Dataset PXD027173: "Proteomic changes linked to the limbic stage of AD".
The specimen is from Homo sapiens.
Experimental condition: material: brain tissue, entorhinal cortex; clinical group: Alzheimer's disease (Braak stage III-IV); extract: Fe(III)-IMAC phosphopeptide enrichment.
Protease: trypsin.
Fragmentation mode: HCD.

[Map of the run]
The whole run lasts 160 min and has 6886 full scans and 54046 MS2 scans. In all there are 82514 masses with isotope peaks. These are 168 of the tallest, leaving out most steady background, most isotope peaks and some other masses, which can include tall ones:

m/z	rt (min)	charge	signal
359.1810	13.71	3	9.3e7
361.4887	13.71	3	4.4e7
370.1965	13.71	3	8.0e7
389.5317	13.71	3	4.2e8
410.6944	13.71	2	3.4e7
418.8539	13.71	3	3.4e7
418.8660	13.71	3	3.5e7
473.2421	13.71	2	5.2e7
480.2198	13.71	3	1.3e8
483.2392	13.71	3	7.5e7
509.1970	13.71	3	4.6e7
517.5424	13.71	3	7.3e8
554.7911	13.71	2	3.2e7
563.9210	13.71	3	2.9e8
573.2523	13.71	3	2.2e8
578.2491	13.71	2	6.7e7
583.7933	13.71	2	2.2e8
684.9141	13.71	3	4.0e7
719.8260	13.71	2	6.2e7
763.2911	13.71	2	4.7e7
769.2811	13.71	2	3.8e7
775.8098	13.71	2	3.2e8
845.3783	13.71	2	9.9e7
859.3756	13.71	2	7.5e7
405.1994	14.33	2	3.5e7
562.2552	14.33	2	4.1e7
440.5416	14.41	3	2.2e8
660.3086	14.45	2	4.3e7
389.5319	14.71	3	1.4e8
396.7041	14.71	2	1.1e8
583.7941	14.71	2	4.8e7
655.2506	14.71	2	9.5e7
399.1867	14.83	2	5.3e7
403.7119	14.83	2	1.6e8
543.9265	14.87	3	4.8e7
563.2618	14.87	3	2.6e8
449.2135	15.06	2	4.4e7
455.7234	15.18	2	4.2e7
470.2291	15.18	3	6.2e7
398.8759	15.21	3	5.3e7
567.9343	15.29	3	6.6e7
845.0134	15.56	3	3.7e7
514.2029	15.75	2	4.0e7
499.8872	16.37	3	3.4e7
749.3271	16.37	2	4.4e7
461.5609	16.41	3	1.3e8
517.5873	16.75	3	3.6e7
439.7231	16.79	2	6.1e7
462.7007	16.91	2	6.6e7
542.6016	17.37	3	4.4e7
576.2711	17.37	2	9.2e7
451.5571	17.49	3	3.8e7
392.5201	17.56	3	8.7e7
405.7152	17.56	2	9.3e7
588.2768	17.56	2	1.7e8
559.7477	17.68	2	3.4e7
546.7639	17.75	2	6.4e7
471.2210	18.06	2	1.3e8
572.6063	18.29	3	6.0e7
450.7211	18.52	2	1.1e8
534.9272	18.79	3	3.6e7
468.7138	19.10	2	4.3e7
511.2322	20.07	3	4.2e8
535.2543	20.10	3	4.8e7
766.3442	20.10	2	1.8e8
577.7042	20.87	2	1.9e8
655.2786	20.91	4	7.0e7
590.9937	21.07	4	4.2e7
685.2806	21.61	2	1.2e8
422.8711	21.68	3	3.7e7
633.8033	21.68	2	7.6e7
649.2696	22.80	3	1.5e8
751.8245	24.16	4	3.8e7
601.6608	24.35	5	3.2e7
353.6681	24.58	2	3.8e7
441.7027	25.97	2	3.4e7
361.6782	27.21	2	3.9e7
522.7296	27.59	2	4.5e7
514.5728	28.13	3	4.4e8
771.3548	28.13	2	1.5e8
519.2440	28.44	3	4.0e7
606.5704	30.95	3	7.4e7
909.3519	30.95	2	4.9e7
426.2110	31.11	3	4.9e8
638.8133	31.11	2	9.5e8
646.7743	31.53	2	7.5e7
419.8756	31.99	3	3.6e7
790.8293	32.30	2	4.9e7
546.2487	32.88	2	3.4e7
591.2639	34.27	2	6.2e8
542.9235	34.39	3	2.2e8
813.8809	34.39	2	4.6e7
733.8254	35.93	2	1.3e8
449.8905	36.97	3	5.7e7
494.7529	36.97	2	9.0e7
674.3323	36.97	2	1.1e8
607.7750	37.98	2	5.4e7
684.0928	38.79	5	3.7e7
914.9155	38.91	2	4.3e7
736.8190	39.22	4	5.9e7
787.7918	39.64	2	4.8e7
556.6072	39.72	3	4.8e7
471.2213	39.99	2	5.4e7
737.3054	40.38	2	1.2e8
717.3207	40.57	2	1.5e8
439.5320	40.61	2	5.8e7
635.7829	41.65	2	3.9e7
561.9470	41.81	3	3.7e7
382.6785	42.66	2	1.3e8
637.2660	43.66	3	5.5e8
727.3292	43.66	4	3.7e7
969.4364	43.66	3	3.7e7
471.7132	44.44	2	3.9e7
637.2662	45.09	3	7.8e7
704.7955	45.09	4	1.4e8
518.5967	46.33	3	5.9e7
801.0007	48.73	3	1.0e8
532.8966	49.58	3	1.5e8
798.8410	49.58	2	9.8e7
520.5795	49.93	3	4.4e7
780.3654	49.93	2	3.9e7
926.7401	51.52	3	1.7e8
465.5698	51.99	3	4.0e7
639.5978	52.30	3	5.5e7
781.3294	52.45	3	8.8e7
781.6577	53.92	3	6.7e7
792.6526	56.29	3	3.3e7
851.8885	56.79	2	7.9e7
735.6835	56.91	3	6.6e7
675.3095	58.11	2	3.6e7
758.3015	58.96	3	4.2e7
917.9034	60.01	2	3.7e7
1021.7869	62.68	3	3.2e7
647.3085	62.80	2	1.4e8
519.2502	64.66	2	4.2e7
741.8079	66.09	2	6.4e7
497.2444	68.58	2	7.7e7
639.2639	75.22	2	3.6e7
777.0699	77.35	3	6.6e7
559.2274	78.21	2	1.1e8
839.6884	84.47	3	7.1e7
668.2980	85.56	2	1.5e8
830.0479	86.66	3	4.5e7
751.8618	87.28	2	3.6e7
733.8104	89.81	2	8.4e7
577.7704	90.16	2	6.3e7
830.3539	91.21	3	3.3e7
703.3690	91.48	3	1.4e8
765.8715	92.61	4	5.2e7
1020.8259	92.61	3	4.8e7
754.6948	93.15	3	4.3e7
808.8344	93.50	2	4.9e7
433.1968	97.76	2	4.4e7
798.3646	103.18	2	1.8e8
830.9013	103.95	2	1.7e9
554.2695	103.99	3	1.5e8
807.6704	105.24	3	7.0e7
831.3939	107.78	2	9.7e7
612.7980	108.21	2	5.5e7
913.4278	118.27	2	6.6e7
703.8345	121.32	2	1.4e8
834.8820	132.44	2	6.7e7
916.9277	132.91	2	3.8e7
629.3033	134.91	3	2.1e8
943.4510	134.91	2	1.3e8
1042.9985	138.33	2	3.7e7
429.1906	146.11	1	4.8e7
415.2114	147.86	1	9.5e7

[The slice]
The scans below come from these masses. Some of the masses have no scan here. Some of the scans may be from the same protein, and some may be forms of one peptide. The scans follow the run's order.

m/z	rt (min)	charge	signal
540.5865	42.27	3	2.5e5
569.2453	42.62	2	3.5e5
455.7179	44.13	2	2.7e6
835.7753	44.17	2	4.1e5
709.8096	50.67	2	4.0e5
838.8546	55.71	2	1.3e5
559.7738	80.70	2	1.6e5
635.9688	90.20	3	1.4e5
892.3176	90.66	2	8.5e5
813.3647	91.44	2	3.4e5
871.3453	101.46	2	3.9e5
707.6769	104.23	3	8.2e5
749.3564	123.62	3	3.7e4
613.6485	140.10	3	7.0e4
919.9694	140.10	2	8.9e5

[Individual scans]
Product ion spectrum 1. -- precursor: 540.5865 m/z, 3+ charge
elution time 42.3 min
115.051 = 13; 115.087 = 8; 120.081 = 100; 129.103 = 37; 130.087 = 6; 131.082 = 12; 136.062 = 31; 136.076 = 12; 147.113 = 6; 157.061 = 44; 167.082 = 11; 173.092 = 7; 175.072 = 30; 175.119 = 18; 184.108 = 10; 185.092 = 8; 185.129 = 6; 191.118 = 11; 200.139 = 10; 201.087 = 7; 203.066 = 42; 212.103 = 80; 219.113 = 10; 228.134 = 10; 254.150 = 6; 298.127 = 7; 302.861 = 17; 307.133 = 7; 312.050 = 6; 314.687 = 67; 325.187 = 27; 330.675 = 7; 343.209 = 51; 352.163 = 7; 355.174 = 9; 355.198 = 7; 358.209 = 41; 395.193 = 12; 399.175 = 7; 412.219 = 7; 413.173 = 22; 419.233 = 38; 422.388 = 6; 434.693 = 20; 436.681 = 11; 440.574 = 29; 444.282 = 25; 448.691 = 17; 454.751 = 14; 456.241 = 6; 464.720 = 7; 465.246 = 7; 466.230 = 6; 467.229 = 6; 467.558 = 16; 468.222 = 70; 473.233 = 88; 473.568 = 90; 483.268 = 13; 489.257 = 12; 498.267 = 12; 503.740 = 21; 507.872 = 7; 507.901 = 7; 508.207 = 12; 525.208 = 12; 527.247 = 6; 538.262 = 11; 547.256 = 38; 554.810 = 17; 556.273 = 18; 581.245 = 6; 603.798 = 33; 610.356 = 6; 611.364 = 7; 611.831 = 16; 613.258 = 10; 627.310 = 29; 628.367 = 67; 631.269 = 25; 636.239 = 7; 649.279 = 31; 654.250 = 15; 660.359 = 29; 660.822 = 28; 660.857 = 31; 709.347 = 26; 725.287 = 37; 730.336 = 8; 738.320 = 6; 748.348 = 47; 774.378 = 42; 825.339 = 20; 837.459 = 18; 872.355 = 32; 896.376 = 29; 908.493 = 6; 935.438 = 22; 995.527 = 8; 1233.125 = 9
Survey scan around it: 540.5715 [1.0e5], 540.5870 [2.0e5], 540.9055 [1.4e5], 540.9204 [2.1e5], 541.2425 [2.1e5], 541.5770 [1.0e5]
Interpreted peaks: y1 +R (175.119), y3 +PA (343.209), y5 +AS(ph) (581.245), y6 +K (709.347), y6^2 (355.174), y8 +PE (935.438), y8^2 (468.222), y9^2 +A (503.740), y10^2 +S (547.256), y11^2 +L (603.798), y12^2 +N (660.822), y13^3 +P (473.233), b2 +SD (203.066), b5 +PNL (527.247), y5-H3PO4 (483.268), y6-H3PO4 (611.364), y8-H3PO4 (837.459), y8-H3PO4^2 (419.233), y9-H3PO4 (908.493), y9-H3PO4^2 (454.751), y10-H3PO4 (995.527), y10-H3PO4^2 (498.267), y11-H3PO4^2 (554.810), y12-H3PO4^2 (611.831), y13-H3PO4^2 (660.359), a2 (175.072), int PNL (325.187), int PEK (355.198), int PNLS (412.219), y13^3 iso1 (473.568), y13-H3PO4^2 iso1 (660.857)
Peptide call: SDPNLSAPEKAS(ph)PAR
Match confidence: high, 99%
Protein: a variant or close relative of Dedicator of cytokinesis protein 4 (DOCK4, Q8N1I0)

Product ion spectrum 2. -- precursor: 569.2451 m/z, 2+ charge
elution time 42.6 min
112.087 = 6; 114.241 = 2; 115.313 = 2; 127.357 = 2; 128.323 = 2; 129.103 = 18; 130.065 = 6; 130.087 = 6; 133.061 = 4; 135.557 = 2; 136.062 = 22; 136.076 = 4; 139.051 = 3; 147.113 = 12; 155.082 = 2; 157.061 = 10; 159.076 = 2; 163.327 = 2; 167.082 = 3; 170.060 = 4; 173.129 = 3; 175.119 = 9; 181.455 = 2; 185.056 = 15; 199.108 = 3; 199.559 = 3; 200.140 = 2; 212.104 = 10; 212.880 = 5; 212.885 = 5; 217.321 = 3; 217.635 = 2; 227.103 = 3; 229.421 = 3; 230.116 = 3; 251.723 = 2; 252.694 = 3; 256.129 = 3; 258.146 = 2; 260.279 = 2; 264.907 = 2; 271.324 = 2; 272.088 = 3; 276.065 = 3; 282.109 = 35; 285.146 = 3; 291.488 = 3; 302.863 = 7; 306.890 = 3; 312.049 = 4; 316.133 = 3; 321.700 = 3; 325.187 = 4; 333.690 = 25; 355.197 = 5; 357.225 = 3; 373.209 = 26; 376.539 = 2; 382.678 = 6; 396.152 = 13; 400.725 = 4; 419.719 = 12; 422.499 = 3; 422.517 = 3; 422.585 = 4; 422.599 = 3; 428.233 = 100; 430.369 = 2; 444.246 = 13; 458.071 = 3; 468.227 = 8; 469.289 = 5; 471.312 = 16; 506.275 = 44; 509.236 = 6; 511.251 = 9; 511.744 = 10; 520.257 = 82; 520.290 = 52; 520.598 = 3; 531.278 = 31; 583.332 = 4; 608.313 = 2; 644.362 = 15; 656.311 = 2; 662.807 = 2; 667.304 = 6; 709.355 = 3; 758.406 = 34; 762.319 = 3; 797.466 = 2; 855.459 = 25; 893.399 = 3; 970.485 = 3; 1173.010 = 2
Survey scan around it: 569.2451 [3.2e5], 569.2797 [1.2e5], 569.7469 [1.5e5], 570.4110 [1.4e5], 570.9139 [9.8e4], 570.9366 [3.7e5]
Interpreted peaks: y1 +K (147.113), y3 +PE (373.209), y4 +A (444.246), y5 +S (531.278), y6 +L (644.362), y7 +N (758.406), y8 +P (855.459), y8^2 (428.233), y9 +D (970.485), y1-H2O (129.103), y1-NH3 (130.087), y2-H2O (258.146), y3-H2O (355.197), y8-NH3^2 (419.719), b2-H3PO4 (185.056), b3-H3PO4 (282.109), b4-H3PO4 (396.152), b5-H3PO4 (509.236), b7-H3PO4 (667.304), b9-H3PO4 (893.399), precursor-H3PO4^2 (520.257), int SA (159.076), int PE-CO (199.108), int PN (212.104), int PE (227.103), int SAP (256.129), int PNL (325.187)
Peptide call: S(ph)DPNLSAPEK
Match confidence: high, 99%
Protein: Dedicator of cytokinesis protein 4 (DOCK4, Q8N1I0)

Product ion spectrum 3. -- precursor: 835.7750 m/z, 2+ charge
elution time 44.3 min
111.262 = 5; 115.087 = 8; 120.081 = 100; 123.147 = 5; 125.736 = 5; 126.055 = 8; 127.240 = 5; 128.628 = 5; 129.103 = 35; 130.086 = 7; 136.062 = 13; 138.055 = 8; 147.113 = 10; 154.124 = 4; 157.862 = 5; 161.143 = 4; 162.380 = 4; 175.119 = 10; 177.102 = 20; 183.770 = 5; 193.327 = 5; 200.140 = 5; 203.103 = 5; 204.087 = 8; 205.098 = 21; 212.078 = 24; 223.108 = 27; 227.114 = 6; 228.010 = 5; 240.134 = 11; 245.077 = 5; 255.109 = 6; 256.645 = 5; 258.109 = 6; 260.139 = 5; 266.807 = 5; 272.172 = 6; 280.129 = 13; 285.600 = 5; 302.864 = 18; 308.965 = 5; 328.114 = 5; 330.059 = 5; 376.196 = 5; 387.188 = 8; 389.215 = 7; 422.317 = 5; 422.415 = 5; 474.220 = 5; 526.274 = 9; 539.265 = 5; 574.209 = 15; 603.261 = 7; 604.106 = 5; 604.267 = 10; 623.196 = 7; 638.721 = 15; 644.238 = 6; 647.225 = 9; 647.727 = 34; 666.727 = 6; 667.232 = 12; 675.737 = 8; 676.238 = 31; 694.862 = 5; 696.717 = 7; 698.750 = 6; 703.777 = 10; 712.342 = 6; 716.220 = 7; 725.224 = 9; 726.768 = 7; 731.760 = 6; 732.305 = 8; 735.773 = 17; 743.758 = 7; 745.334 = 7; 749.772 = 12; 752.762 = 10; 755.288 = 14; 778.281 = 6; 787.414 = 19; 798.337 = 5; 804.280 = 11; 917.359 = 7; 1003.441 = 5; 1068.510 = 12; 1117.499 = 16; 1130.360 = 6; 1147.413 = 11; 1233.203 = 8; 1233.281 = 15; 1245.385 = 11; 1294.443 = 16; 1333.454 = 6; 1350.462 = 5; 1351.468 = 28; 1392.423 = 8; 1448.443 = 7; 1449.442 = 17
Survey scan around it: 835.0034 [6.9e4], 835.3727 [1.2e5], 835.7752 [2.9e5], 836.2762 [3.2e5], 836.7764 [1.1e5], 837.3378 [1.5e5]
Interpreted peaks: y2 +FG (223.108), y3 +G (280.129), b3 +KEE (387.188), b4 +S (474.220), b5 +E (603.261), b6 +E (732.305), b12 (1448.443), y2-H2O (205.098), b2-H2O (240.134), b11-H3PO4^2 (647.225), b12-H3PO4 (1350.462), b12-H3PO4^2 (675.737), immonium F (120.081)
Peptide call: KEESEES(ph)DDDM(ox)GFG
Match confidence: fairly high, 85%
Other contenders: something else (very low, 15%)
Protein: Large ribosomal subunit protein P2 (RPLP2, P05387) (or a close relative)

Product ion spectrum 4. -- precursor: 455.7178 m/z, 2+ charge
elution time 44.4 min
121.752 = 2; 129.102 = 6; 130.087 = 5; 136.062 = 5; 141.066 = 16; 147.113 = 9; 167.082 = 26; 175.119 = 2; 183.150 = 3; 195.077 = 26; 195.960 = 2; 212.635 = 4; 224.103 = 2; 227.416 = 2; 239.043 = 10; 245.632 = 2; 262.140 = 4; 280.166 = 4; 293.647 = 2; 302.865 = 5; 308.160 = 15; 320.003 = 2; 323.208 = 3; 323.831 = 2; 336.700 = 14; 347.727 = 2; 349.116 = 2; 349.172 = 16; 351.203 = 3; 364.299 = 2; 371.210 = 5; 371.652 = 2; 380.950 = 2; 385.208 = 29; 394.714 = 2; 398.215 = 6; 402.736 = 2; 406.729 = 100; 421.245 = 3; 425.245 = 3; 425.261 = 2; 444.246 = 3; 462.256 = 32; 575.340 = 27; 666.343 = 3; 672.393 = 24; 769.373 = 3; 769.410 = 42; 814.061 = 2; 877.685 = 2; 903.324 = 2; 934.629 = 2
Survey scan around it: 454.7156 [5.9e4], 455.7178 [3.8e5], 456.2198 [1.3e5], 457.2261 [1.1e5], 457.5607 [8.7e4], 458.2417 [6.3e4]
Interpreted peaks: y1 +K (147.113), y2 +D (262.140), y3 +S (349.172), y4 +L (462.256), y5 +L (575.340), y6 +P (672.393), y6^2 (336.700), b2 +AS(ph) (239.043), y1-H2O (129.102), y1-NH3 (130.087), y4-H2O (444.246), y7-H3PO4^2 (371.210), b2-H3PO4 (141.066), b4-H3PO4 (351.203), b7-H3PO4 (666.343), precursor-H3PO4^2 (406.729)
Peptide call: AS(ph)PLLSDK
Match confidence: high, 99%
Protein: Dedicator of cytokinesis protein 4 (DOCK4, Q8N1I0)

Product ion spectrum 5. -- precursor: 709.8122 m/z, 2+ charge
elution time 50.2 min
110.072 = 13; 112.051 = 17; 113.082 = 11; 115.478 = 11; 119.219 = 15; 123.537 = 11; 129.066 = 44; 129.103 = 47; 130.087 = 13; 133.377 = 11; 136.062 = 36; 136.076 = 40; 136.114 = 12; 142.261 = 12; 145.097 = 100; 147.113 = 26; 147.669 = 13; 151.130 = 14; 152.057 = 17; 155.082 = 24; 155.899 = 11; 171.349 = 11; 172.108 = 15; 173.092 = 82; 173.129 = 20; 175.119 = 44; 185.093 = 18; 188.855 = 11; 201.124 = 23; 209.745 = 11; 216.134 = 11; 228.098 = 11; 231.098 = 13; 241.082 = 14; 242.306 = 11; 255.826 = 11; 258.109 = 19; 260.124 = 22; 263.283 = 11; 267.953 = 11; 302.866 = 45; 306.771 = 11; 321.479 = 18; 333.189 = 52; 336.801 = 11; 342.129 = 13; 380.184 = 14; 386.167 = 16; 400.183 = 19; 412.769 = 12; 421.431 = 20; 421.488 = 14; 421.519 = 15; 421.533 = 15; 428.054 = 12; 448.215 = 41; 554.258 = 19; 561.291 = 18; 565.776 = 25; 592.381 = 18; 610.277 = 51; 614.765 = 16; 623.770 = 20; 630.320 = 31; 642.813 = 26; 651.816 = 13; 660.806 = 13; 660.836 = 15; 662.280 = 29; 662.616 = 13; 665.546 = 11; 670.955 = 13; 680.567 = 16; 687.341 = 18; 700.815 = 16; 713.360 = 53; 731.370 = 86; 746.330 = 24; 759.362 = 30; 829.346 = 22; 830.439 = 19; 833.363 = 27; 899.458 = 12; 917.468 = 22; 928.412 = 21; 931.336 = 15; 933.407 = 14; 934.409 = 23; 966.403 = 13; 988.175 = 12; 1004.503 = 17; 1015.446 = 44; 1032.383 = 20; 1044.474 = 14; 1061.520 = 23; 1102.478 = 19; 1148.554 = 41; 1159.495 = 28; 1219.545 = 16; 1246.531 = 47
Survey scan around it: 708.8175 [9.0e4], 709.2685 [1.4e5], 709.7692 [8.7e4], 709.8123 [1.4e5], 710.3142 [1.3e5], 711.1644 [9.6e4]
Interpreted peaks: y1 +R (175.119), y3 +GT (333.189), y4 +D (448.215), y7 +TS(ph)L (829.346), y8 +V (928.412), y9 +S (1015.446), y10 +S (1102.478), y11 +G (1159.495), y12 +S (1246.531), y12^2 (623.770), b2 +TA (173.092), b3 +S (260.124), y6-H3PO4 (630.320), y7-H3PO4 (731.370), y8-H3PO4 (830.439), y9-H3PO4 (917.468), y10-H3PO4 (1004.503), y11-H3PO4 (1061.520), y12-H3PO4 (1148.554), y12-H2O^2 (614.765), b2-H2O (155.082), b5-H2O (386.167), a2 (145.097)
Peptide call: TASGSSVTS(ph)LDGTR
Match confidence: fairly high, 95%
Protein: Protein NDRG1 (NDRG1, Q92597)

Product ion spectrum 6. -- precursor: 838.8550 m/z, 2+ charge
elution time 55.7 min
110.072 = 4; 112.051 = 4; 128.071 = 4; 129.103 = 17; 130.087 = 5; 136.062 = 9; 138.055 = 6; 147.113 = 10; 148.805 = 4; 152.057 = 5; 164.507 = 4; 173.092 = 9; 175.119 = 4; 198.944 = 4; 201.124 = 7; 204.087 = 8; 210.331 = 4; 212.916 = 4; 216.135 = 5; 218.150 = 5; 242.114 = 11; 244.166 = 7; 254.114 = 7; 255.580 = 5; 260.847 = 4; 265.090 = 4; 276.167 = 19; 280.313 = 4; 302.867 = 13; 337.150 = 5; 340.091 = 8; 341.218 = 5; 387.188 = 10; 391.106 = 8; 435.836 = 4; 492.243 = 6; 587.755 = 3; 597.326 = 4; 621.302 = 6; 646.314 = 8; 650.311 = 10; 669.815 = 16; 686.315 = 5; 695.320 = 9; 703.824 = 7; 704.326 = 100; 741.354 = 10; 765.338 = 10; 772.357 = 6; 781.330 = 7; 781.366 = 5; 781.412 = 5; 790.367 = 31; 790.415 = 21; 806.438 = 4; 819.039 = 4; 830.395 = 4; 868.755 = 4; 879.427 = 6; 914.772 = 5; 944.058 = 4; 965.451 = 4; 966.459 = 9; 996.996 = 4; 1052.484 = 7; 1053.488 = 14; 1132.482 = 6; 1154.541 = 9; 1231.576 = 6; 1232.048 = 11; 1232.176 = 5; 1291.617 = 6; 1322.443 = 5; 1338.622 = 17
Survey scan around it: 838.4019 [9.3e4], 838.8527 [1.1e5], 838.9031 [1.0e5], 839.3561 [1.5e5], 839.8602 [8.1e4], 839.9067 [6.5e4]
Interpreted peaks: y1 +R (175.119), y2 +T (276.167), y4 +TD (492.243), y6 +SA (650.311), y7 +D (765.338), y9 +SI (965.451), y10 +S (1052.484), b2 +TA (173.092), b3 +S(ph) (340.091), y14-H3PO4^2 (703.824), b3-H3PO4 (242.114)
Peptide call: TAS(ph)PSTSSIDSATDTR
Match confidence: fairly high, 90%
Protein: Arf-GAP with coiled-coil, ANK repeat and PH domain-containing protein 3 (ACAP3, Q96P50)

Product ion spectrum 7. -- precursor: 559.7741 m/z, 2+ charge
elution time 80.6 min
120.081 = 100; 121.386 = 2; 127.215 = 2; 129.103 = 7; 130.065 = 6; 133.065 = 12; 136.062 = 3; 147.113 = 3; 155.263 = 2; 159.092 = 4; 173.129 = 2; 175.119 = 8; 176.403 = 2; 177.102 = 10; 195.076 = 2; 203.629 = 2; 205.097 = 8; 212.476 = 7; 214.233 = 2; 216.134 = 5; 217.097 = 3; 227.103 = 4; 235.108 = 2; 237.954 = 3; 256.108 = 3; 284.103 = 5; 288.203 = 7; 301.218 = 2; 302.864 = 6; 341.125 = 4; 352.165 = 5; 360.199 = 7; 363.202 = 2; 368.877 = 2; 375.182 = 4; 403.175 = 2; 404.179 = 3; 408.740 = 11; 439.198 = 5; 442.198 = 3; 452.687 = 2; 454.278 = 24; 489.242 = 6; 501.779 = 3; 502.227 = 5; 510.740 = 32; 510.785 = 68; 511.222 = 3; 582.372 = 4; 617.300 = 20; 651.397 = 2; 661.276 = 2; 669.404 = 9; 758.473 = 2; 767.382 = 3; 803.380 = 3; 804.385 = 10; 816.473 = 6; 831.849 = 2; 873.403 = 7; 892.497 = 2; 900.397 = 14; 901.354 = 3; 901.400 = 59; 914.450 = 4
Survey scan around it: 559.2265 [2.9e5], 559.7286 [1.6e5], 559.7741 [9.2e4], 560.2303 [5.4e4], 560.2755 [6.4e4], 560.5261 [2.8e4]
Interpreted peaks: y1 +R (175.119), y2 +L (288.203), y6 (767.382), y7 +F (914.450), b2 +GF (205.097), b3 +F (352.165), b4 +S (439.198), y4-H3PO4 (454.278), y5-H3PO4 (582.372), y6-H3PO4 (669.404), y7-H3PO4 (816.473), y7-H3PO4^2 (408.740), a2 (177.102), precursor-H3PO4^2 (510.785), int SK (216.134), int FS-H2O (217.097), int FS (235.108), int FSK (363.202), immonium F (120.081)
Peptide call: GFFSKPS(ph)LR
Match confidence: fairly high, 95%
Protein: Vacuolar protein sorting-associated protein 52 homolog (VPS52, Q8N1B4)

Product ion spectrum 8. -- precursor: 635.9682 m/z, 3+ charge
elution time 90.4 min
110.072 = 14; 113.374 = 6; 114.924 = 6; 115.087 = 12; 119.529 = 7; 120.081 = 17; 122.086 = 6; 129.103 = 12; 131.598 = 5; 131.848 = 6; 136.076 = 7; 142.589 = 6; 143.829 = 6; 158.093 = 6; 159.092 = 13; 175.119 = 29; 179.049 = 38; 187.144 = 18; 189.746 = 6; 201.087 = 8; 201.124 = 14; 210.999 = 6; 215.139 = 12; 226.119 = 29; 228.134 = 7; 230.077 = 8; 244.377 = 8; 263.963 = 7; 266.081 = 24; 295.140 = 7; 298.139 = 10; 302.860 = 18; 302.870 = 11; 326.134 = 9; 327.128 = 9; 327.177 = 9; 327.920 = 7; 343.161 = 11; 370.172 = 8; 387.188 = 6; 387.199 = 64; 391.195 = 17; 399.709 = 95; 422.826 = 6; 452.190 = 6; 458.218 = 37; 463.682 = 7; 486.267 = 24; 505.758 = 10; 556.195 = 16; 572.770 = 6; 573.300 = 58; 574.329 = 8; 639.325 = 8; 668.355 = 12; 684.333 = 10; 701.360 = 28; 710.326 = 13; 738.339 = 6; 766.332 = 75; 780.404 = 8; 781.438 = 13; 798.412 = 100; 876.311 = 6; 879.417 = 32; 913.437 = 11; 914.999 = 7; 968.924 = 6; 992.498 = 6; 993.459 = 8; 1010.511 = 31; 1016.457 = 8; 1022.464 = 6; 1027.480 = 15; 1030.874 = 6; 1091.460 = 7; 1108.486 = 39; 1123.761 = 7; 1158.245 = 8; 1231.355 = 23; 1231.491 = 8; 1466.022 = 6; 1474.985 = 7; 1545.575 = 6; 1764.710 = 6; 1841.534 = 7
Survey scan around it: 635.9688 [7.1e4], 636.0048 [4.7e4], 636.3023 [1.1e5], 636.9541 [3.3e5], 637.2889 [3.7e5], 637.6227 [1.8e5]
Interpreted peaks: y1 +R (175.119), y3 +PD (387.199), y4 +V (486.267), y5 +S (573.300), y6 +Q (701.360), y7 +P (798.412), y7^2 (399.709), y8 +D (913.437), y9 +N (1027.480), b4 (556.195), b5^2 +P (327.128), b6 +L (766.332), b7 +L (879.417), b8 +N (993.459), b9 +D (1108.486), y1-NH3 (158.093), y3-NH3 (370.172), y6-NH3 (684.333), y7-H2O (780.404), y7-NH3^2 (391.195), b3-H3PO4 (327.177), b4-H3PO4 (458.218), b6-H3PO4 (668.355), b7-H3PO4 (781.438), b9-H3PO4 (1010.511), b9-NH3 (1091.460), b9-H3PO4^2 (505.758), a6 (738.339), int PQ (226.119), int LN (228.134), int ND (230.077), int LND (343.161)
Peptide call: RTS(ph)MPLLNDPQSVPDR
Match confidence: low, 60%
Other contenders: RT(ph)SMPLLNDPQSVPDR (low, 40%)
Protein: Diacylglycerol kinase iota (DGKI, O75912)

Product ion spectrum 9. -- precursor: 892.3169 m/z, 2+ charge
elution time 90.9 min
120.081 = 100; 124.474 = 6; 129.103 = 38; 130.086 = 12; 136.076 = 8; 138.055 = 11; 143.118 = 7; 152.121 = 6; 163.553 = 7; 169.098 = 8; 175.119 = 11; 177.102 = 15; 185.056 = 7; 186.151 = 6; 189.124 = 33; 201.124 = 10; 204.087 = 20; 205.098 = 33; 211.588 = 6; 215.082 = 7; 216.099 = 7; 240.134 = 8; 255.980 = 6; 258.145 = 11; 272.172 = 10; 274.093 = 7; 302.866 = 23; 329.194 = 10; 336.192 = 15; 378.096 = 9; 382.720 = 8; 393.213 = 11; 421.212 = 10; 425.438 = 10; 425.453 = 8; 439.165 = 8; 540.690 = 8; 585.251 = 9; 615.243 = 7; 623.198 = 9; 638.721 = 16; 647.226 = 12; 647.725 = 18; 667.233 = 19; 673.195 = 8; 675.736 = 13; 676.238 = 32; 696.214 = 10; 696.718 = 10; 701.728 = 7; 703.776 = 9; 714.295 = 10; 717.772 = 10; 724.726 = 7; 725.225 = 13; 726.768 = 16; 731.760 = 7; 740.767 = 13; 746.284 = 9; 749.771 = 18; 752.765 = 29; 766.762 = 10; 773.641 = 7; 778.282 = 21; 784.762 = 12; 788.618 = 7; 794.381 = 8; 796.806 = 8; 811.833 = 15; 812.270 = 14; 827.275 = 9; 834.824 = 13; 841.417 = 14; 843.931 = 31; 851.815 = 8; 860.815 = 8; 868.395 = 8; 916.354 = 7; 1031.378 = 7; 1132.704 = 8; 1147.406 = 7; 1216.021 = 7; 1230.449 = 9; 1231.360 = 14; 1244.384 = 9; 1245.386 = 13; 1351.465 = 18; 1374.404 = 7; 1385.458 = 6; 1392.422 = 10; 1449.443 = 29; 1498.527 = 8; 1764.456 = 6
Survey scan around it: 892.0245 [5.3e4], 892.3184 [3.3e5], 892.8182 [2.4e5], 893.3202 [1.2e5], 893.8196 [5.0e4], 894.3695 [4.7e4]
Interpreted peaks: y2 +GL (189.124), y3 +F (336.192), y4 +G (393.213), y11 (1230.449), b2 +KE (258.145), b6 (812.270), b10 (1244.384), b11^2 +M(ox) (696.214), b12^2 +G (724.726), b2-H2O (240.134), b5-H3PO4 (585.251), b6-H3PO4 (714.295), b8-H3PO4 (916.354), b9-H3PO4 (1031.378), b11-NH3 (1374.404), b11-H3PO4^2 (647.226), b12-H3PO4^2 (675.736), int DDM(ox) (378.096), immonium F (120.081), b11-H3PO4^2 iso1 (647.725), b11^2 iso1 (696.718), b12^2 iso1 (725.225), b10 iso1 (1245.386)
Peptide call: KEES(ph)EESDDDM(ox)GFGL
Match confidence: fairly high, 95%
Protein: Large ribosomal subunit protein P2 (RPLP2, P05387) (or a close relative)

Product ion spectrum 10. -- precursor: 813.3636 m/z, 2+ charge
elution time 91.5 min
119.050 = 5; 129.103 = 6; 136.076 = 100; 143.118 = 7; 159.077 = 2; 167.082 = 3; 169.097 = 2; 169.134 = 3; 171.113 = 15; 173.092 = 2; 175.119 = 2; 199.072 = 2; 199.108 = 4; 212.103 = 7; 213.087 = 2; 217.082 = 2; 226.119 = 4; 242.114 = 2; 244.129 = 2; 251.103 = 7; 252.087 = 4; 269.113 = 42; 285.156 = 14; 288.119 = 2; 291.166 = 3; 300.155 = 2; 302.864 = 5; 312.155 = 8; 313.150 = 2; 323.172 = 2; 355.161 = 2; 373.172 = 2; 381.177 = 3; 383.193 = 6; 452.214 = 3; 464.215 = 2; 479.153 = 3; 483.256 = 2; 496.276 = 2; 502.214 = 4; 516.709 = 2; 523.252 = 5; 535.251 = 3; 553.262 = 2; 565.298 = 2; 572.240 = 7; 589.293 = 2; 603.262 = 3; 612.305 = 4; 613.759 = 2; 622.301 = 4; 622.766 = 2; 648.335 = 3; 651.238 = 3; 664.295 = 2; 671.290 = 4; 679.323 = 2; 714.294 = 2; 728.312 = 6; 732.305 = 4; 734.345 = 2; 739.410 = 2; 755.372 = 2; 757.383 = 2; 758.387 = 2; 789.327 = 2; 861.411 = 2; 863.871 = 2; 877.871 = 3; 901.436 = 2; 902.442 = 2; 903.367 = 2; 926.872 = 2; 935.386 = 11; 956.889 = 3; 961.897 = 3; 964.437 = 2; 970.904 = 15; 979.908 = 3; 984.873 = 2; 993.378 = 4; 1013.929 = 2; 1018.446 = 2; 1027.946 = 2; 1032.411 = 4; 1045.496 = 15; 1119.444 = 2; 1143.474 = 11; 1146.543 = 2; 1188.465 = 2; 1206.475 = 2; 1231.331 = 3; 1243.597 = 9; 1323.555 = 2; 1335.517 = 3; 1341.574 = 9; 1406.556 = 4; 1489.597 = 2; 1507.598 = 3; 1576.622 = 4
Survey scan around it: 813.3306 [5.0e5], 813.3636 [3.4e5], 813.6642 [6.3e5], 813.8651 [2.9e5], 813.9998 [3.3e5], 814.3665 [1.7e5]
Interpreted peaks: y3 +SGK (291.166), y10 (1143.474), y10^2 (572.240), y11^2 +T (622.766), y12 +P (1341.574), y12^2 (671.290), y13^2 +N (728.312), b2 +AV (171.113), b3 +N (285.156), b5 +PT (483.256), y1-H2O (129.103), y8-H3PO4 (861.411), y10-H3PO4 (1045.496), y10-H3PO4^2 (523.252), y11-H3PO4 (1146.543), y11-H2O^2 (613.759), y12-H3PO4 (1243.597), y12-H2O (1323.555), y12-H3PO4^2 (622.301), y13-H3PO4^2 (679.323), a2 (143.118), int NPT (313.150), int TPSS (373.172), int PTPS (383.193)
Peptide call: AVNPTPSSWS(ph)LDSGK
Match confidence: very low, 35%
Other contenders: AVNPTPSS(ph)WSLDSGK (very low, 35%); AVNPTPS(ph)SWSLDSGK (very low, 15%); something else (very low, 15%)
Protein: Dedicator of cytokinesis protein 4 (DOCK4, Q8N1I0)

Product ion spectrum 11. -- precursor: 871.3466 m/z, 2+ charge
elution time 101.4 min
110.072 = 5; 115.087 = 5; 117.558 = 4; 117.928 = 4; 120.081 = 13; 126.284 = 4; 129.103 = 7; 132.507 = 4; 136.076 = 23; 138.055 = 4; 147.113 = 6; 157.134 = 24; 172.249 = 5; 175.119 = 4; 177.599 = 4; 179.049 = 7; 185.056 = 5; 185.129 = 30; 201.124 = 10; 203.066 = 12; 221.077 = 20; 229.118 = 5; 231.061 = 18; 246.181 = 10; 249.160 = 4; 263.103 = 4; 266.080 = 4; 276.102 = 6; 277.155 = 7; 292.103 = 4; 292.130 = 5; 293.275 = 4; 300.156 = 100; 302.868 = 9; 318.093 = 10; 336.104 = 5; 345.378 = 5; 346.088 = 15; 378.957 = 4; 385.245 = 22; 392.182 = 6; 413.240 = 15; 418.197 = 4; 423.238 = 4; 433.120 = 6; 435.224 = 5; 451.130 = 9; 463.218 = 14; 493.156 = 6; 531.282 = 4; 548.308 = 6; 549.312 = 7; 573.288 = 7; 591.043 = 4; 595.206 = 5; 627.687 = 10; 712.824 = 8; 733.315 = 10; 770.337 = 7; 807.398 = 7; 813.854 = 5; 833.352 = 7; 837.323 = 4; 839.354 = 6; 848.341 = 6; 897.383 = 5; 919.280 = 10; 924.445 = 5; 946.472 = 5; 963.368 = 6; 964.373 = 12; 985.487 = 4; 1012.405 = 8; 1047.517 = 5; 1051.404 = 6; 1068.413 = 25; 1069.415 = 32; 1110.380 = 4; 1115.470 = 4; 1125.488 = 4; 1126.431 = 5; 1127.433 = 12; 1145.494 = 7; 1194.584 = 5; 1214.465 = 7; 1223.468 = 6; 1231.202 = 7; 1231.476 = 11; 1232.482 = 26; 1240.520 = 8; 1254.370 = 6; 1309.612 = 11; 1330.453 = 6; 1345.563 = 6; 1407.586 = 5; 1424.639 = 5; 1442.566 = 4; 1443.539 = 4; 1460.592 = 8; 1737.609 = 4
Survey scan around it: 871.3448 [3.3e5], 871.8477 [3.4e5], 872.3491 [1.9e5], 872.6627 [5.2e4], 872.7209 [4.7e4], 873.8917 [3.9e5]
Interpreted peaks: y2 +DS (221.077), y3 +D (336.104), y4 +D (451.130), b2 +LA (185.129), b3 +D (300.156), b4 +L (413.240), y2-H2O (203.066), y3-H2O (318.093), y4-H2O (433.120), y10-H3PO4 (1068.413), y11-H3PO4 (1231.476), a2 (157.134), a4 (385.245), int DDD (346.088), int DLY (392.182), int ADLY (463.218), int FDDD (493.156), immonium F (120.081), immonium Y (136.076), y10-H3PO4 iso1 (1069.415)
Peptide call: LADLYGSKDT(ph)FDDDS
Match confidence: low, 50%
Other contenders: LADLYGS(ph)KDTFDDDS (low, 50%)
Protein: Cadherin-11 (CDH11, P55287)

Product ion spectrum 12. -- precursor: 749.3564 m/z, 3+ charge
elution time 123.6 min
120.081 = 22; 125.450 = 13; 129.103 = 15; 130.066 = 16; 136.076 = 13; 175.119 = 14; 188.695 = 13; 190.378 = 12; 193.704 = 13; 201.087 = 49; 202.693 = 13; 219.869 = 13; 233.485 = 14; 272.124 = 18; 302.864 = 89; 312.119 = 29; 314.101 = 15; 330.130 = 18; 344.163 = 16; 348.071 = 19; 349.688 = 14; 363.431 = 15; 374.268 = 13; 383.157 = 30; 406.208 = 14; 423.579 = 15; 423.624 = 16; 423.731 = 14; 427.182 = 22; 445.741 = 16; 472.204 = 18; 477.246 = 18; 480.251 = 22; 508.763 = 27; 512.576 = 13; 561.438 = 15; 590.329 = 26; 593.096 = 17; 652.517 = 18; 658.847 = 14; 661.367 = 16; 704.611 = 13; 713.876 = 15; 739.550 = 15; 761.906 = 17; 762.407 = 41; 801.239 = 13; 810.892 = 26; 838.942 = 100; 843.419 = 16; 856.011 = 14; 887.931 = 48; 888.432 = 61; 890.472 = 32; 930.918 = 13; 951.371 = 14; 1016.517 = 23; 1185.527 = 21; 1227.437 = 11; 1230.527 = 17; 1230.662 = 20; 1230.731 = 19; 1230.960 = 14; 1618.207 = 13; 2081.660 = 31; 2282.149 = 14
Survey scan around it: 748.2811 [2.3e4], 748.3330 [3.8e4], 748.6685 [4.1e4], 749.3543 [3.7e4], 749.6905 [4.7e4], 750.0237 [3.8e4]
Interpreted peaks: y1 +R (175.119), y7 (890.472), y7^2 (445.741), y10 +AGS(ph) (1185.527), y15^2 (810.892), y17^2 +PG (887.931), b2 +EA (201.087), b3 +E (330.130), b5 +AA (472.204), y8-H3PO4^2 (480.251), y9-H3PO4 (1016.517), y9-H3PO4^2 (508.763), y15-H3PO4^2 (761.906), y17-H3PO4^2 (838.942), b3-H2O (312.119), b4-H2O (383.157), int AEA (272.124), int PGPPG (406.208), int PGPPGA (477.246), immonium F (120.081), y17^2 iso1 (888.432)
Peptide call: EAEAAPGPPGALAGS(ph)PTELQFR
Match confidence: fairly high, 90%
Protein: Arf-GAP with coiled-coil, ANK repeat and PH domain-containing protein 3 (ACAP3, Q96P50)

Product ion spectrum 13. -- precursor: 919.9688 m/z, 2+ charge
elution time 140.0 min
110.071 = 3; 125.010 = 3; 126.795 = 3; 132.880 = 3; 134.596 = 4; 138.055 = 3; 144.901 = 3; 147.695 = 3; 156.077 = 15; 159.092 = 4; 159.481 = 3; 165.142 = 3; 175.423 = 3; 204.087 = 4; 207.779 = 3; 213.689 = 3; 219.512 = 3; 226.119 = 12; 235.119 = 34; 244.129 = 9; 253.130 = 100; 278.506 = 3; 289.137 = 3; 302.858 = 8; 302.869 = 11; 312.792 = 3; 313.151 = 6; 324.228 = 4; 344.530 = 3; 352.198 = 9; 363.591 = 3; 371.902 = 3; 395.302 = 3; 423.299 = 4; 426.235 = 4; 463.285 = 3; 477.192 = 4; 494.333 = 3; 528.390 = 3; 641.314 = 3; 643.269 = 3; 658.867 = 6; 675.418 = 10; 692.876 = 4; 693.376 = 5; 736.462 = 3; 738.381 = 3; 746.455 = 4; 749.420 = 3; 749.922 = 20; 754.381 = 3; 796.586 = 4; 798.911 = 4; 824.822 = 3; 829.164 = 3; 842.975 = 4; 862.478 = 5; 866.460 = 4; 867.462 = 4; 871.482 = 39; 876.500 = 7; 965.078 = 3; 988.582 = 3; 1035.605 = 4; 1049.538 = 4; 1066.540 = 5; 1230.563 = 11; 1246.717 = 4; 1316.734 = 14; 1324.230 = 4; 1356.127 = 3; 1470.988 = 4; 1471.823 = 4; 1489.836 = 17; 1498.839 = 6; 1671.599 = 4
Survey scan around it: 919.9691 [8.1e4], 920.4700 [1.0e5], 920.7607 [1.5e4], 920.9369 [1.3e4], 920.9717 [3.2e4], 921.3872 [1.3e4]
Interpreted peaks: y1 +H (156.077), y2 +P (253.130), y3 +V (352.198), y6 +PIL (675.418), y7 +A (746.455), y9 +LE (988.582), b3 +GSV (244.129), y2-H2O (235.119), y13-H3PO4^2 (692.876), y14-H3PO4^2 (749.420), b3-H2O (226.119), b5-H3PO4 (426.235), b9-H3PO4 (866.460), b11-H3PO4 (1066.540), int PIL (324.228), int PILV (423.299), int PTELEA (641.314), immonium H (110.071), y13-H3PO4^2 iso1 (693.376)
Peptide call: GSVIS(ph)PTELEAPILVPH
Match confidence: fairly high, 95%
Protein: Vacuolar protein sorting-associated protein 52 homolog (VPS52, Q8N1B4)

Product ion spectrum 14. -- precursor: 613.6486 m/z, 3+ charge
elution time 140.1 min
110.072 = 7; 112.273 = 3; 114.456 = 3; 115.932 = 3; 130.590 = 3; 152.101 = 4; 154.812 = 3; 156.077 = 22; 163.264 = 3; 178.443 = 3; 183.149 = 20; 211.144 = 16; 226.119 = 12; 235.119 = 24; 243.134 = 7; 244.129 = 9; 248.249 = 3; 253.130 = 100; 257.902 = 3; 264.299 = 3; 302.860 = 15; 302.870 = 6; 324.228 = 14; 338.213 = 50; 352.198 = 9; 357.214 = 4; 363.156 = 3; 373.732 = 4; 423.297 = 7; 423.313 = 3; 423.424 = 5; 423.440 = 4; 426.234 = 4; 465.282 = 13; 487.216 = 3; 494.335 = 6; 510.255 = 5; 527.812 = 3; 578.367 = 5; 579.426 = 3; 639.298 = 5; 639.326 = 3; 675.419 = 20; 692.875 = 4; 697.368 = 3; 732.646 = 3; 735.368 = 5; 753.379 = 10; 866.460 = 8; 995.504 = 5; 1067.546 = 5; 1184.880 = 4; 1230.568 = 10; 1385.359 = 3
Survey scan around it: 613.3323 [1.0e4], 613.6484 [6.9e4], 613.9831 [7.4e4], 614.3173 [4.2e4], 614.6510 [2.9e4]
Same neutral mass as scan 13, at another charge and at about the same time. The peaks in common include that scan's b3, y1, y2, y3 and y6.
Interpreted peaks: y1 +H (156.077), y2 +P (253.130), y3 +V (352.198), y4 +L (465.282), y5 +I (578.367), y6 +P (675.419), y6^2 (338.213), y7^2 +A (373.732), b3 +GSV (244.129), b4 +I (357.214), y2-H2O (235.119), y13-H3PO4^2 (692.875), b3-H2O (226.119), b5-H3PO4 (426.234), b8-H3PO4 (753.379), b9-H3PO4 (866.460), b10-H3PO4 (995.504), int PI-CO (183.149), int PI (211.144), int EL (243.134), int PIL (324.228), int PILV (423.297), immonium H (110.072)
Peptide call: GSVIS(ph)PTELEAPILVPH
Match confidence: fairly high, 85%
Other contenders: GSVISPT(ph)ELEAPILVPH (very low, 15%)
Protein: Vacuolar protein sorting-associated protein 52 homolog (VPS52, Q8N1B4)

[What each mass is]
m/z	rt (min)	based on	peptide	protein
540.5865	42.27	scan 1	SDPNLSAPEKAS(ph)PAR	a variant or close relative of DOCK4
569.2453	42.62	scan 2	S(ph)DPNLSAPEK	DOCK4
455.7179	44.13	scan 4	AS(ph)PLLSDK	DOCK4
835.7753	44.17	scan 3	KEESEES(ph)DDDM(ox)GFG	RPLP2 (or a close relative)
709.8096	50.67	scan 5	TASGSSVTS(ph)LDGTR	NDRG1
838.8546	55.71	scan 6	TAS(ph)PSTSSIDSATDTR	ACAP3
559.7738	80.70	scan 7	GFFSKPS(ph)LR	VPS52
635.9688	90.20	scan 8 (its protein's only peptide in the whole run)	RTS(ph)MPLLNDPQSVPDR (site uncertain)	DGKI (rests on one peptide)
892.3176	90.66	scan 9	KEES(ph)EESDDDM(ox)GFGL	RPLP2 (or a close relative)
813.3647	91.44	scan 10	AVNPTPSSWS(ph)LDSGK (site uncertain)	DOCK4
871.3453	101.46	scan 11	LADLYGSKDT(ph)FDDDS (site uncertain)	CDH11
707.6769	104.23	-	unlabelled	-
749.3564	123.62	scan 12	EAEAAPGPPGALAGS(ph)PTELQFR	ACAP3
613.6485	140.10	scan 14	GSVIS(ph)PTELEAPILVPH (site uncertain)	VPS52
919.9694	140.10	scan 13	GSVIS(ph)PTELEAPILVPH	VPS52

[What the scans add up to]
- Scans 1, 2, 4 and 10: 4 peptides of Dedicator of cytokinesis protein 4 (DOCK4, Q8N1I0) or of its close relatives.
- Scans 3 and 9: 2 peptides of Large ribosomal subunit protein P2 (RPLP2, P05387). These scans cover residues 99-113 of its 115 residues. Each could also come from a close relative.
- Scans 6 and 12: 2 peptides of Arf-GAP with coiled-coil, ANK repeat and PH domain-containing protein 3 (ACAP3, Q96P50). These scans cover residues 381-396 and 799-820 of its 834 residues.
- Scans 7, 13 and 14: 2 peptides of Vacuolar protein sorting-associated protein 52 homolog (VPS52, Q8N1B4). These scans cover residues 331-339 and 351-367 of its 723 residues.